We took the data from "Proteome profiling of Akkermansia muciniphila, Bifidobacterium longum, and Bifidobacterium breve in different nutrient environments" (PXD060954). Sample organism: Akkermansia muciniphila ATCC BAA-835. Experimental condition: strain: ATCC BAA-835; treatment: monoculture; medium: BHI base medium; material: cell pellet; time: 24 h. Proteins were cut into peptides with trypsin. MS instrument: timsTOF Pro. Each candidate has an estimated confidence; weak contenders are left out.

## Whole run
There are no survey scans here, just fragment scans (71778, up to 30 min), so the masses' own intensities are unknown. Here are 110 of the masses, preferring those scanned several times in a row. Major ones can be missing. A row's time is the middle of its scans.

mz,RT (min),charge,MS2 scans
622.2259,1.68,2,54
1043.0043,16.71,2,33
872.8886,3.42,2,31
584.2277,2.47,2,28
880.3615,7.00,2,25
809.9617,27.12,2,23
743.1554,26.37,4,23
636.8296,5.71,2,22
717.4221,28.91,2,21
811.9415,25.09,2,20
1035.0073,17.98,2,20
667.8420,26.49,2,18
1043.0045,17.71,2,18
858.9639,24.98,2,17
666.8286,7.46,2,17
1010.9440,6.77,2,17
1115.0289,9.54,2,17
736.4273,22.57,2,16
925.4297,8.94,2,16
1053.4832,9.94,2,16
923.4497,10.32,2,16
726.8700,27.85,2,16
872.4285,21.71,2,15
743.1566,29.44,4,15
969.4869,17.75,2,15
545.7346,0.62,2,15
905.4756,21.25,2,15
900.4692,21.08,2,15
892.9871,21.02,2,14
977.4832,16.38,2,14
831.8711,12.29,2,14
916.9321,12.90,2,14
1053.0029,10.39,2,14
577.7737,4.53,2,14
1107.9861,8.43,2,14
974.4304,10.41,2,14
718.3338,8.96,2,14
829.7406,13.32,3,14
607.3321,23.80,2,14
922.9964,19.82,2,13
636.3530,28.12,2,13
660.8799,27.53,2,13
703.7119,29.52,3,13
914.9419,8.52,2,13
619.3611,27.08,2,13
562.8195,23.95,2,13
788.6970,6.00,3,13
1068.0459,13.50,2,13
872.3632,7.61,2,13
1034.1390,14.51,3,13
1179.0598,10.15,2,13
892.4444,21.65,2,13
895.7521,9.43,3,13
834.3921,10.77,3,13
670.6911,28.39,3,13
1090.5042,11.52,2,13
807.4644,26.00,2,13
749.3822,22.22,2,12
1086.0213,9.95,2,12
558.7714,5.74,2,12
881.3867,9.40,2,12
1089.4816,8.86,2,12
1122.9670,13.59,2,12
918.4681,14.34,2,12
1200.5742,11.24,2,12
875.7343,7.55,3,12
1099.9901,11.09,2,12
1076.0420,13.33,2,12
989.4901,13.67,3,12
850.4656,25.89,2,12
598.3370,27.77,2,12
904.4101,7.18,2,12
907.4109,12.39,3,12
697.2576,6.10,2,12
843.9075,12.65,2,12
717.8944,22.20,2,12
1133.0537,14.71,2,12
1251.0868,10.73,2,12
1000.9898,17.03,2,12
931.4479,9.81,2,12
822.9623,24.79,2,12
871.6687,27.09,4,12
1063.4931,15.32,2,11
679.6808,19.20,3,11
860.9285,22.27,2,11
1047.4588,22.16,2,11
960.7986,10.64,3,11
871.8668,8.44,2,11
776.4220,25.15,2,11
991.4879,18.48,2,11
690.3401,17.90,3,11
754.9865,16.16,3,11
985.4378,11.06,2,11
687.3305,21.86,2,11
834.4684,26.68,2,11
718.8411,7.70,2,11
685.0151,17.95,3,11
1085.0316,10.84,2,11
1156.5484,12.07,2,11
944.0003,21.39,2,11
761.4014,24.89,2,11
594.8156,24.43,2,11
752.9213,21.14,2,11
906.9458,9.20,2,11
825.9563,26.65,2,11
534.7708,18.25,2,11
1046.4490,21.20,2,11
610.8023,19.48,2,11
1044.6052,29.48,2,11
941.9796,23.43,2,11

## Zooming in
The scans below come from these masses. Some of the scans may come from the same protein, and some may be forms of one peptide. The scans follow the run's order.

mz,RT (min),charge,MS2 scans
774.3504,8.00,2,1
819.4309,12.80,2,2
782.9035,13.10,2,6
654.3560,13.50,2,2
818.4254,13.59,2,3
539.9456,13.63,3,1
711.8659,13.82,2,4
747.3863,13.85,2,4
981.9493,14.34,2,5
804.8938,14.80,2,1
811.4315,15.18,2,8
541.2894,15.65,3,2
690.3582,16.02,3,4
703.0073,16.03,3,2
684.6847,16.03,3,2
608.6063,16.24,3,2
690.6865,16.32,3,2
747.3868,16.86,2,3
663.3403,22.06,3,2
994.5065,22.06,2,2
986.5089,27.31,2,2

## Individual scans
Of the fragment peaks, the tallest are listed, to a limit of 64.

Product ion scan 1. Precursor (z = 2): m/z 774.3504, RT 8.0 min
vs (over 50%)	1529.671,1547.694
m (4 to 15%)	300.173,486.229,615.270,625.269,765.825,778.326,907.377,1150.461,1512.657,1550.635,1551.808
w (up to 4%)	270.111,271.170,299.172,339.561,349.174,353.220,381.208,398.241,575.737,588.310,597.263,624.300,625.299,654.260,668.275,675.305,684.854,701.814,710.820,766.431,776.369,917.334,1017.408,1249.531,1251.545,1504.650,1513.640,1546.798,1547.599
Peak identities: -
Suggested sequence: unidentified

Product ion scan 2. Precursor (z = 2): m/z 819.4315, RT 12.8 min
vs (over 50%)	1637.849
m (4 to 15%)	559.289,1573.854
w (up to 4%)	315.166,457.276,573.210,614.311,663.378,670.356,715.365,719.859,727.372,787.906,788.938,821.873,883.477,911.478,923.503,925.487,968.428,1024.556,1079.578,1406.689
Peak identities:
y5	559.289
y7 +PA	727.372
y9 +PV	923.503
y10 +T	1024.556
y14++	719.859
b3 +KAD	315.166
b6 +GLE	614.311
b7 +T	715.365
b9 +PV	911.478
b11 +PA	1079.578
y7-CH4SO	663.378
p	1637.849
Suggested sequence: KADGLETPVPAPPAM(+15.99)K (confidence 0.90)

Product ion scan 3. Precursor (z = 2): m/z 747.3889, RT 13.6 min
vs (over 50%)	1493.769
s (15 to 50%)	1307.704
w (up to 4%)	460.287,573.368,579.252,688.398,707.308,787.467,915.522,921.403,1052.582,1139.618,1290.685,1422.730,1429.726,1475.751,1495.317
Peak identities:
y4	460.287
y5 +I	573.368
y6 +D	688.398
y7 +V	787.467
y8 +Q	915.522
y9 +H	1052.582
y10 +S	1139.618
y12 +PA	1307.704
y13 +D	1422.730
b6	579.252
b7 +Q	707.308
b9 +VD	921.403
y12-NH3	1290.685
p	1493.769
Suggested sequence: ADPASHQVDIALTR (confidence 0.99)

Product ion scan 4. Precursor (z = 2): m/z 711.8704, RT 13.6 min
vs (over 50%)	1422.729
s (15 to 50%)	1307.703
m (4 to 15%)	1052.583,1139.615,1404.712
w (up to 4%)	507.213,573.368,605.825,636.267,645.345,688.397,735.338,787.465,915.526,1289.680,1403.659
Against scan 3, the neutral mass is about 71.04 Da lighter. Shared peaks include scan 3's y5, y6, y7, y8, y9, y10 and y12. Moved by the same mass: scan 3's b7 to 636.267 (b6 here).
Peak identities:
y5	573.368
y6 +D	688.397
y7 +V	787.465
y8 +Q	915.526
y9 +H	1052.583
y10 +S	1139.615
y11++ +A	605.825
y12 +P	1307.703
b6	636.267
b7 +V	735.338
y12-H2O	1289.680
y12-H2O++	645.345
p	1422.729
Suggested sequence: DPASHQVDIALTR (confidence 0.99)

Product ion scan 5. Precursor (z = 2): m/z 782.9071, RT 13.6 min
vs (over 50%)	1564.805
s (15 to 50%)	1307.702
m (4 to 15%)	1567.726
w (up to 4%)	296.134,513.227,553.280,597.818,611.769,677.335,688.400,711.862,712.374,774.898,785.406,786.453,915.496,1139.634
Relative to scan 3, this peptide measures about 71.04 Da heavier. The peaks in common include that scan's y6, y10 and y12.
Peak identities:
y6	688.400
y10	1139.634
y12 +PA	1307.702
y13++ +D	711.862
b6	513.227
p	1564.805
Suggested sequence: AADPASHQVDIALTR (confidence 0.85)

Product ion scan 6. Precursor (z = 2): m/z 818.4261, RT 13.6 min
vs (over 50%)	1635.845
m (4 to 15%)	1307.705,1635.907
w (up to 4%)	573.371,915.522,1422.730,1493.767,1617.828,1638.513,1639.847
Against scan 3, the neutral mass is about 142.07 Da heavier. The peaks in common include scan 3's y5, y8, y12 and y13.
Peak identities:
y5	573.371
y8 +QVD	915.522
y12	1307.705
y13 +D	1422.730
y14 +A	1493.767
p	1635.845
Suggested sequence: AAADPASHQVDIALTR (confidence 0.90)

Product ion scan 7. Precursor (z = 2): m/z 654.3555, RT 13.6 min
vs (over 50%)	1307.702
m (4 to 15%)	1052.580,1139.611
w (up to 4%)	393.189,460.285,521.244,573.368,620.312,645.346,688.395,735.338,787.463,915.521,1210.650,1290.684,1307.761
Against scan 4, the neutral mass is about 115.03 Da lighter. Shared peaks include scan 4's y5, y6, y7, y8, y9 and y10. Shifted by that mass: that scan's b6 to 521.244 (b5 here), b7 to 620.312 (b6 here).
Peak identities:
y4	460.285
y5 +I	573.368
y6 +D	688.395
y7 +V	787.463
y8 +Q	915.521
y9 +H	1052.580
y10 +S	1139.611
y11 +A	1210.650
b4	393.189
b5 +Q	521.244
b6 +V	620.312
b7 +D	735.338
p-H2O++	645.346
p	1307.702
Suggested sequence: PASHQVDIALTR (confidence 0.99)

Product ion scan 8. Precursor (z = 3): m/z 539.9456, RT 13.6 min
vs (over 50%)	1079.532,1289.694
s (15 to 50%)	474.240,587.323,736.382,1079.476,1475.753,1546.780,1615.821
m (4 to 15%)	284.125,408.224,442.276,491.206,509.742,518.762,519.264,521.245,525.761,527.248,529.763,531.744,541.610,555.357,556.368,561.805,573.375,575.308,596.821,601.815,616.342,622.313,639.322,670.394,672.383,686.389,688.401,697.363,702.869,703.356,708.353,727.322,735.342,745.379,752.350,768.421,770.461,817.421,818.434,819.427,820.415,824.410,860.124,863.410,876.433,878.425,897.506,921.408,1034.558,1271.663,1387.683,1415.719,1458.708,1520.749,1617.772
Compared with scan 6, the neutral mass is about 18.02 Da lighter. Moved by the same mass: scan 6's y5 to 555.357, y8 to 897.506, y12 to 1289.694, y14 to 1475.753.
Peak identities:
y4	442.276
y5 +I	555.357
y6 +D	670.394
y8 +QV	897.506
y9 +H	1034.558
y11++ +AS	596.821
y12 +P	1289.694
y13++ +D	702.869
y14 +A	1475.753
y15 +A	1546.780
y12-H2O	1271.663
y13-NH3	1387.683
y14-NH3	1458.708
PASHQ internal	521.245
Suggested sequence: AAADPASHQVDIALT(-18.01)R (confidence 0.80)

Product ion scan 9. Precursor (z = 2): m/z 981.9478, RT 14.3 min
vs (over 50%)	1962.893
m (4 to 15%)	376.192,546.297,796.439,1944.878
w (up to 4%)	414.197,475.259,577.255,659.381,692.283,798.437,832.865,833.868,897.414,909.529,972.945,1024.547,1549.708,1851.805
Peak identities: -
Suggested sequence: no reliable match

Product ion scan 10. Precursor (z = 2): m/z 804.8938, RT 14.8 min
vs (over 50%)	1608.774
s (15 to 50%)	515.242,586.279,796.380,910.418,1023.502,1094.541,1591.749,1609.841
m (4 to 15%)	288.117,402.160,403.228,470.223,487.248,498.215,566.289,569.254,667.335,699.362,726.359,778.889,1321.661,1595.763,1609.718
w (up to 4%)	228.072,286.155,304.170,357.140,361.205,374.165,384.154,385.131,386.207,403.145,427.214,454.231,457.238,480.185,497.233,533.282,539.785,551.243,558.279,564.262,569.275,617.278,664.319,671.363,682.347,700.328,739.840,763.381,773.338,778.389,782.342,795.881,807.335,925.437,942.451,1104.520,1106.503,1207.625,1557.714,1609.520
Peak identities:
y3 +VER	403.228
y4 +Y	566.289
y5 +T	667.335
y6 +E	796.380
y7 +N	910.418
y8 +L	1023.502
y9 +A	1094.541
y10 +I	1207.625
y11 +N	1321.661
b3 +TGE	288.117
b4 +N	402.160
b5 +I	515.242
b6 +A	586.279
b7 +L	699.362
b9 +NE	942.451
b4-H2O	384.154
b4-NH3	385.131
b5-H2O	497.233
b5-NH3	498.215
b6-NH3	569.254
a4	374.165
a5	487.248
a7	671.363
p-H2O++	795.881
p	1608.774
Suggested sequence: TGENIALNETYVER (confidence 0.99)

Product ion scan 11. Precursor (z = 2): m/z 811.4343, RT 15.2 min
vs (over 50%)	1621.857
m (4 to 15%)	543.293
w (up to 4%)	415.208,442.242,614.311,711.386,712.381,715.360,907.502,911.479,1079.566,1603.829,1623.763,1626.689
Against scan 2, the neutral mass is about 15.99 Da lighter. Recurring here: scan 2's b6, b7, b9 and b11. Moved by the same mass: that scan's y5 to 543.293, y7 to 711.386, y9 to 907.502.
Peak identities:
y5	543.293
y7 +PA	711.386
y9 +PV	907.502
b6	614.311
b7 +T	715.360
b9 +PV	911.479
b11 +PA	1079.566
p	1621.857
Suggested sequence: KADGLETPVPAPPAMK (confidence 0.90)

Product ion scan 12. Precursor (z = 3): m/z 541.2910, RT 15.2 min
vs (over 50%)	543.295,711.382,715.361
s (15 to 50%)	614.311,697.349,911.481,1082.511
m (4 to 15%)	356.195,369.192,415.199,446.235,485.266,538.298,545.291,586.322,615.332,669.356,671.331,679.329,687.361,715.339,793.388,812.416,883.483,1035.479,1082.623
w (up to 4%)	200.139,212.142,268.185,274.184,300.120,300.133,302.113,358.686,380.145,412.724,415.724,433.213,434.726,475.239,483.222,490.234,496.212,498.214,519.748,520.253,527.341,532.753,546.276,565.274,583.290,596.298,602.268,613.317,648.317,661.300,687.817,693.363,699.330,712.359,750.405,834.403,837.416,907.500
The same neutral mass as scan 11, at another charge and at about the same time. Recurring here: scan 11's b6, b7, b9, y5, y7 and y9.
Peak identities:
y4	446.235
y5 +P	543.295
y7 +PA	711.382
y7++	356.195
y9 +PV	907.500
b2 +KA	200.139
b5 +DGL	485.266
b6 +E	614.311
b7 +T	715.361
b8 +P	812.416
b9 +V	911.481
b6-H2O	596.298
b7-H2O	697.349
a7	687.361
a9	883.483
PAPPAM internal	565.274
Suggested sequence: KADGLETPVPAPPAMK (confidence 0.99)

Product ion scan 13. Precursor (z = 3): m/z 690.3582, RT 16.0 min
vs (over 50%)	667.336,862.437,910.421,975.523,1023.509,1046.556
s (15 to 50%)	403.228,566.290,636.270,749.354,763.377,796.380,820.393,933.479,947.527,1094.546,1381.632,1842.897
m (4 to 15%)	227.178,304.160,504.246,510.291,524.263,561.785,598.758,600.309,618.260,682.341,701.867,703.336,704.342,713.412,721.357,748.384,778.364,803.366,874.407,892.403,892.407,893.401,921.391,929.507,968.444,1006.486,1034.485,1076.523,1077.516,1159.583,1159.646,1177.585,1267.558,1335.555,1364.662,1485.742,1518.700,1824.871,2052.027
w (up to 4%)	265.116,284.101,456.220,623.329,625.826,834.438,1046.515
Relative to scan 10, this peptide measures about 460.28 Da heavier. Shared peaks include scan 10's y3, y4, y5, y6, y7, y8 and y9. Moved by the same mass: that scan's b4 to 862.437 (b8 here), b5 to 975.523 (b9 here), b6 to 1046.556 (b10 here), b7 to 1159.646 (b11 here).
Peak identities:
y2 +ER	304.160
y3 +V	403.228
y4 +Y	566.290
y5 +T	667.336
y6 +E	796.380
y7 +N	910.421
y8 +L	1023.509
y9 +A	1094.546
y16	1842.897
b2 +LL	227.178
b8	862.437
b9 +I	975.523
b10 +A	1046.556
b11 +L	1159.646
b13++ +NE	701.867
y6-H2O	778.364
y7-H2O	892.407
y7-NH3	893.401
y8-NH3	1006.486
y9-H2O	1076.523
y9-NH3	1077.516
y16-H2O	1824.871
a8	834.438
a9	947.527
TY internal	265.116
PHTGEN internal	636.270
Suggested sequence: LLPHTGENIALNETYVER (confidence 0.99)

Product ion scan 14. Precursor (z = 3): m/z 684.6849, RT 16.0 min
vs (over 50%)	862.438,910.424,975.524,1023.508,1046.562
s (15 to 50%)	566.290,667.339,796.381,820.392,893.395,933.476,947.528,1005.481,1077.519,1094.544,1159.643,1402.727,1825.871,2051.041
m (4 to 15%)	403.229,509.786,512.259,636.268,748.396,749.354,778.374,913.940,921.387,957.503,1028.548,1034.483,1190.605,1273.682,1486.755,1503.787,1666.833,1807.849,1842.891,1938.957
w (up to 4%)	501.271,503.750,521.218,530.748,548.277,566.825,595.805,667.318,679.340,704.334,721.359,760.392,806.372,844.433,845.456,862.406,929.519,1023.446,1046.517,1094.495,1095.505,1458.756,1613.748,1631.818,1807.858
Against scan 13, the neutral mass is about 17.02 Da lighter. Recurring here: that scan's b8, b9, b10, b11, y3, y4, y5 and y6. Shifted by that mass: that scan's y7 to 893.395, y9 to 1077.519, y16 to 1825.871.
Peak identities:
y3 +VER	403.229
y4 +Y	566.290
y5 +T	667.339
y6 +E	796.381
y7 +N(-17.03)	893.395
y8++ +L	503.750
y9 +A	1077.519
y10 +I	1190.605
y10++	595.805
y16	1825.871
y17 +L	1938.957
b7	748.396
b8 +N	862.438
b9 +I	975.524
b10 +A	1046.562
b11 +L	1159.643
b14 +N(-17.03)ET	1486.755
y4-H2O	548.277
y6-H2O	778.374
y9-NH3++	530.748
y16-H2O	1807.858
b8-H2O	844.433
b9-H2O	957.503
b10-H2O	1028.548
b15-H2O	1631.818
a9	947.528
a14	1458.756
PHTGEN internal	636.268
Suggested sequence: LLPHTGENIALN(-17.03)ETYVER (confidence 0.65)

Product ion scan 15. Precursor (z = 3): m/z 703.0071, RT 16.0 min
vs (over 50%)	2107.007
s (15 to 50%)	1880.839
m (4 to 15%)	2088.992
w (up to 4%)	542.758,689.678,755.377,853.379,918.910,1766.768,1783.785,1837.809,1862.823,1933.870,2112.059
Peak identities:
y15	1783.785
y16 +P	1880.839
b10++	542.758
y15-NH3	1766.768
y16-H2O	1862.823
p	2107.007
Suggested sequence: LLPHTGENIALNETYVER and a calcium ion in place of two protons (+37.947 Da), position not fixed by the fragments (confidence 0.40)

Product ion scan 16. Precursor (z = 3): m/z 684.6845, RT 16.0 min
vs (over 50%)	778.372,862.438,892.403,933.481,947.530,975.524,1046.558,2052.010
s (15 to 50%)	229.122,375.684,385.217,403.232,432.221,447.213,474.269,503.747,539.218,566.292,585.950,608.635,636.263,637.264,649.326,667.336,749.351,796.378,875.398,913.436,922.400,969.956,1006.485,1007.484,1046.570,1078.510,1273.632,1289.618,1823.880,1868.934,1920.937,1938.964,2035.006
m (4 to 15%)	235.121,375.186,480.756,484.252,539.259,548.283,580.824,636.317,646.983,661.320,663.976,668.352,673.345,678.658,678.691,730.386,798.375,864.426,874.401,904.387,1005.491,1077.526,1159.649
Against scan 13, this peptide measures about 17.02 Da lighter. The peaks in common include that scan's b8, b9, b10, b11, y3, y4, y5 and y6. Shifted by that mass: that scan's y8 to 1006.485, y9 to 1077.526.
Peak identities:
y3 +VER	403.232
y4 +Y	566.292
y5 +T	667.336
y6 +E	796.378
y8 +LN(-17.03)	1006.485
y8++	503.747
y9 +A	1077.526
y9++	539.259
y16++	913.436
y17 +L	1938.964
b8	862.438
b9 +I	975.524
b10 +A	1046.558
b11 +L	1159.649
y3-H2O	385.217
y4-H2O	548.283
y5-H2O	649.326
y6-H2O	778.372
y7-H2O	875.398
y17-H2O	1920.937
b7-H2O	730.386
a9	947.530
p-H2O+++	678.691
PH internal	235.121
y8 M+1	1007.484
Suggested sequence: LLPHTGENIALN(-17.03)ETYVER (confidence 0.75)

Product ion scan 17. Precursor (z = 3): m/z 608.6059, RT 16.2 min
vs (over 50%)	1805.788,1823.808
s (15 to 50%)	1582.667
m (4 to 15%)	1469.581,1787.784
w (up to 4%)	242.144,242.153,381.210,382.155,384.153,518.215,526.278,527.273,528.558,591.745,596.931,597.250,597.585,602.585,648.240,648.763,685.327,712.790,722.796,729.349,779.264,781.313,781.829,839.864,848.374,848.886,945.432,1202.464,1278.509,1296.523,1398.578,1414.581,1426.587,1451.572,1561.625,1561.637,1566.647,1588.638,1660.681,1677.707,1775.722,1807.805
Peak identities: -
Suggested sequence: not identified

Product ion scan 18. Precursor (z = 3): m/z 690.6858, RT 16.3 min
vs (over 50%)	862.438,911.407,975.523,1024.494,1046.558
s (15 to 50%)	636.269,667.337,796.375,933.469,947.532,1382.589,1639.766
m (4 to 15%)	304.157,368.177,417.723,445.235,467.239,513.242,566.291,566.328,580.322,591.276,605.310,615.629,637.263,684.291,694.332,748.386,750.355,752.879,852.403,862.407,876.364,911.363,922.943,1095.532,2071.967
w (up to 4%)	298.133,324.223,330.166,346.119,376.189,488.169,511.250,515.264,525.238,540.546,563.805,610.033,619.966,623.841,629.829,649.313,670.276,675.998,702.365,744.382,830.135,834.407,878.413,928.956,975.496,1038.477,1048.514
Compared with scan 13, the neutral mass is about 0.98 Da heavier. Recurring here: that scan's b8, b9, b10, y2, y4, y5 and y6. Shifted by that mass, divided by the ion's charge: scan 13's b13++ to 702.365, y7 to 911.407, y8 to 1024.494, y9 to 1095.532.
Peak identities:
y2 +ER	304.157
y4 +YV	566.291
y5 +T	667.337
y6 +E	796.375
y7 +N(+0.98)	911.407
y8 +L	1024.494
y9 +A	1095.532
b3 +LLP	324.223
b7	748.386
b8 +N	862.438
b9 +I	975.523
b10 +A	1046.558
b11++ +L	580.322
b13++ +N(+0.98)E	702.365
b14++ +T	752.879
b15++ +Y	834.407
b10-NH3++	515.264
b14-NH3++	744.382
a9	947.532
PHTGEN internal	636.269
Suggested sequence: LLPHTGENIALN(+0.98)ETYVER (confidence 0.99)

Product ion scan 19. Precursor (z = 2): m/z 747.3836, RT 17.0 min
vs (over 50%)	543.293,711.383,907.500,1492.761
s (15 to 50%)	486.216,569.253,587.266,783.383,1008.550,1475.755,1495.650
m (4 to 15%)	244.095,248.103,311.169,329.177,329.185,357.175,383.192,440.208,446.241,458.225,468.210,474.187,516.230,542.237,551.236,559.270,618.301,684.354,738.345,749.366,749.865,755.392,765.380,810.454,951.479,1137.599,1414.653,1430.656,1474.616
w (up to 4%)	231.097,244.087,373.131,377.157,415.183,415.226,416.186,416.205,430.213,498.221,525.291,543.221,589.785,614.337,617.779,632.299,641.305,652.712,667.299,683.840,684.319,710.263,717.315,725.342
Compared with scan 12, this peptide measures about 128.10 Da lighter. The peaks in common include that scan's y4, y5, y7 and y9. Moved by the same mass: scan 12's b5 to 357.175 (b4 here), b6 to 486.216 (b5 here), b7 to 587.266 (b6 here), b8 to 684.319 (b7 here), b9 to 783.383 (b8 here).
Peak identities:
y4	446.241
y5 +P	543.293
y6 +A	614.337
y7 +P	711.383
y8 +V	810.454
y9 +P	907.500
y10 +T	1008.550
y11 +E	1137.599
b3 +ADG	244.095
b4 +L	357.175
b5 +E	486.216
b6 +T	587.266
b7 +P	684.319
b8 +V	783.383
b10 +PA	951.479
b5-H2O	468.210
b6-H2O	569.253
b8-H2O	765.380
a5	458.225
a6	559.270
a8	755.392
ET internal	231.097
DGLE internal	415.183
Suggested sequence: ADGLETPVPAPPAMK (confidence 0.99)

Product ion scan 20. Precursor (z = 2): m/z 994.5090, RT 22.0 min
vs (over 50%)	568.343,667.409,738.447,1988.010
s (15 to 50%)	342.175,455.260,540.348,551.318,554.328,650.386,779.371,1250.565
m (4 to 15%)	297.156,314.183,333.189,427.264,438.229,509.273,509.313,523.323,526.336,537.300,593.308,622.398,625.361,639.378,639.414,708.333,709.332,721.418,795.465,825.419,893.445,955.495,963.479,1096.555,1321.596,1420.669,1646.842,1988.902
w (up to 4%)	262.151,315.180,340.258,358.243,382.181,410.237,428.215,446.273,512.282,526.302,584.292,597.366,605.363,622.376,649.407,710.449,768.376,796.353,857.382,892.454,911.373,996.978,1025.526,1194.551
Peak identities:
y2 +SR	262.151
y3 +A	333.189
y4 +L	446.273
y5 +M(+15.99)	593.308
y6 +D	708.333
y7 +A	779.371
y8 +I	892.454
y9 +A	963.479
y12 +GDD	1250.565
y13 +A	1321.596
y14 +V	1420.669
y16 +IL	1646.842
b4	342.175
b5 +I	455.260
b6 +L	568.343
b7 +V	667.409
b8 +A	738.447
b9 +G	795.465
b11 +DD	1025.526
b12 +A	1096.555
y3-H2O	315.180
b5-NH3	438.229
b6-NH3	551.318
b7-H2O	649.407
b7-NH3	650.386
b8-NH3	721.418
a4	314.183
a5	427.264
a6	540.348
a7	639.414
p	1988.010
IIL internal	340.258
Suggested sequence: GGNIILVAGDDAIADM(+15.99)LASR (confidence 0.99)

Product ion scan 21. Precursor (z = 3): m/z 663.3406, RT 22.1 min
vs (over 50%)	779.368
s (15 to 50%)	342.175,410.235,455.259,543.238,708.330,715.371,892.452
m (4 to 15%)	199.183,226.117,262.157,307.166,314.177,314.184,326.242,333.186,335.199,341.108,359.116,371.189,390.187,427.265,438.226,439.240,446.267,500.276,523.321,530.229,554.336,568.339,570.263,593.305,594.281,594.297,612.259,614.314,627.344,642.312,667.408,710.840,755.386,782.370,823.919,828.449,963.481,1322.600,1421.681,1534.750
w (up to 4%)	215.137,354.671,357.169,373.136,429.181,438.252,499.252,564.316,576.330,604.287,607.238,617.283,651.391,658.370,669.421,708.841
Same neutral mass as scan 20, in a different charge state and at about the same time. Shared peaks include scan 20's b7, y3, y4, y5, y6, y7, y8 and y9.
Peak identities:
y3 +ASR	333.186
y4 +L	446.267
y5 +M(+15.99)	593.305
y6 +D	708.330
y6++	354.671
y7 +A	779.368
y7++	390.187
y8 +I	892.452
y9 +A	963.481
y14++	710.840
y16++ +IL	823.919
b4	342.175
b5 +I	455.259
b6 +L	568.339
b7 +V	667.408
y7-CH4SO	715.371
y8-CH4SO	828.449
b5-NH3	438.226
a5	427.265
ILV internal	326.242
AGDD internal	359.116
DAIA internal	371.189
Suggested sequence: GGNIILVAGDDAIADM(+15.99)LASR (confidence 0.99)

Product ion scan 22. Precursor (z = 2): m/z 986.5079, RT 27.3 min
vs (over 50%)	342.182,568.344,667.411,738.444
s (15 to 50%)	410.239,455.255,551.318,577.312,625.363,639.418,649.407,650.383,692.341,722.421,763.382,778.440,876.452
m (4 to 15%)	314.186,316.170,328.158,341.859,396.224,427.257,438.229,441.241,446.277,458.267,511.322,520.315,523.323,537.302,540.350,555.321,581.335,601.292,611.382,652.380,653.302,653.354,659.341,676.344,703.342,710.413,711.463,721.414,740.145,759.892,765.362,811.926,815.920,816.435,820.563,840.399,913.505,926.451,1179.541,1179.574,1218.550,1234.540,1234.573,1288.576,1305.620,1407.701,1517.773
Compared with scan 21, this peptide measures about 16.00 Da lighter. The peaks in common include scan 21's b4, b5, b6, b7 and y4. Shifted by that mass, divided by the ion's charge: scan 21's y5 to 577.312, y6 to 692.341, y7 to 763.382, y8 to 876.452, y16++ to 815.920.
Peak identities:
y4	446.277
y5 +M	577.312
y6 +D	692.341
y7 +A	763.382
y8 +I	876.452
y12	1234.573
y13 +A	1305.620
y13++	653.302
y15 +LV	1517.773
y16++ +I	815.920
b4	342.182
b5 +I	455.255
b6 +L	568.344
b7 +V	667.411
b8 +A	738.444
y13-NH3	1288.576
b5-NH3	438.229
b6-NH3	551.318
b7-H2O	649.407
b7-NH3	650.383
b8-NH3	721.414
b9-NH3	778.440
a6	540.350
a7	639.418
MLA internal	316.170
Suggested sequence: GGNIILVAGDDAIADMLASR (confidence 0.99)

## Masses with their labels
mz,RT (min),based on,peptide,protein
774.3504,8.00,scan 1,unassigned,-
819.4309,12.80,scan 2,KADGLETPVPAPPAM(+15.99)K,Uncharacterized protein (B2UM31)
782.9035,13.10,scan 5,AADPASHQVDIALTR,ROK family protein (B2UPF0)
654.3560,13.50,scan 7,PASHQVDIALTR,ROK family protein (B2UPF0)
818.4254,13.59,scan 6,AAADPASHQVDIALTR,ROK family protein (B2UPF0)
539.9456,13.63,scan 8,AAADPASHQVDIALT(-18.01)R (uncertain),"ROK family protein (B2UPF0), if the peptide is right"
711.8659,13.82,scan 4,DPASHQVDIALTR,ROK family protein (B2UPF0)
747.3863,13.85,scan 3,ADPASHQVDIALTR,ROK family protein (B2UPF0)
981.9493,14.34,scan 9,unassigned,-
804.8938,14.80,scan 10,TGENIALNETYVER,ROK family protein (B2UPF0)
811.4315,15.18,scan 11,KADGLETPVPAPPAMK,Uncharacterized protein (B2UM31)
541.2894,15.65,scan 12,KADGLETPVPAPPAMK,Uncharacterized protein (B2UM31)
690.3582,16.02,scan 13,LLPHTGENIALNETYVER,ROK family protein (B2UPF0)
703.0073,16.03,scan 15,"LLPHTGENIALNETYVER plus a calcium ion in place of two protons (+37.947 Da), site not determined (only a guess)","ROK family protein (B2UPF0), if the peptide is right"
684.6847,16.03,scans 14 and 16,LLPHTGENIALN(-17.03)ETYVER (uncertain),"ROK family protein (B2UPF0), if the peptide is right"
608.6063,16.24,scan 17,unassigned,-
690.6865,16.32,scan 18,LLPHTGENIALN(+0.98)ETYVER,ROK family protein (B2UPF0)
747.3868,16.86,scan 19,ADGLETPVPAPPAMK,Uncharacterized protein (B2UM31)
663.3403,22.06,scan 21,GGNIILVAGDDAIADM(+15.99)LASR,ROK family protein (B2UPF0)
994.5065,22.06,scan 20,GGNIILVAGDDAIADM(+15.99)LASR,ROK family protein (B2UPF0)
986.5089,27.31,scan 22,GGNIILVAGDDAIADMLASR,ROK family protein (B2UPF0)

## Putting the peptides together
- Scans 2, 11, 12 and 19: 2 peptides of Uncharacterized protein (Amuc_1656, B2UM31). These scans cover residues 181-196 of its 263 residues.
- Scans 3, 4, 5, 6, 7, 10, 13, 18, 20, 21 and 22: 8 peptides of ROK family protein (Amuc_0590, B2UPF0). These scans cover residues 29-44, 56-73 and 83-102 of its 460 residues. Scans 8, 14, 15 and 16 may belong here too.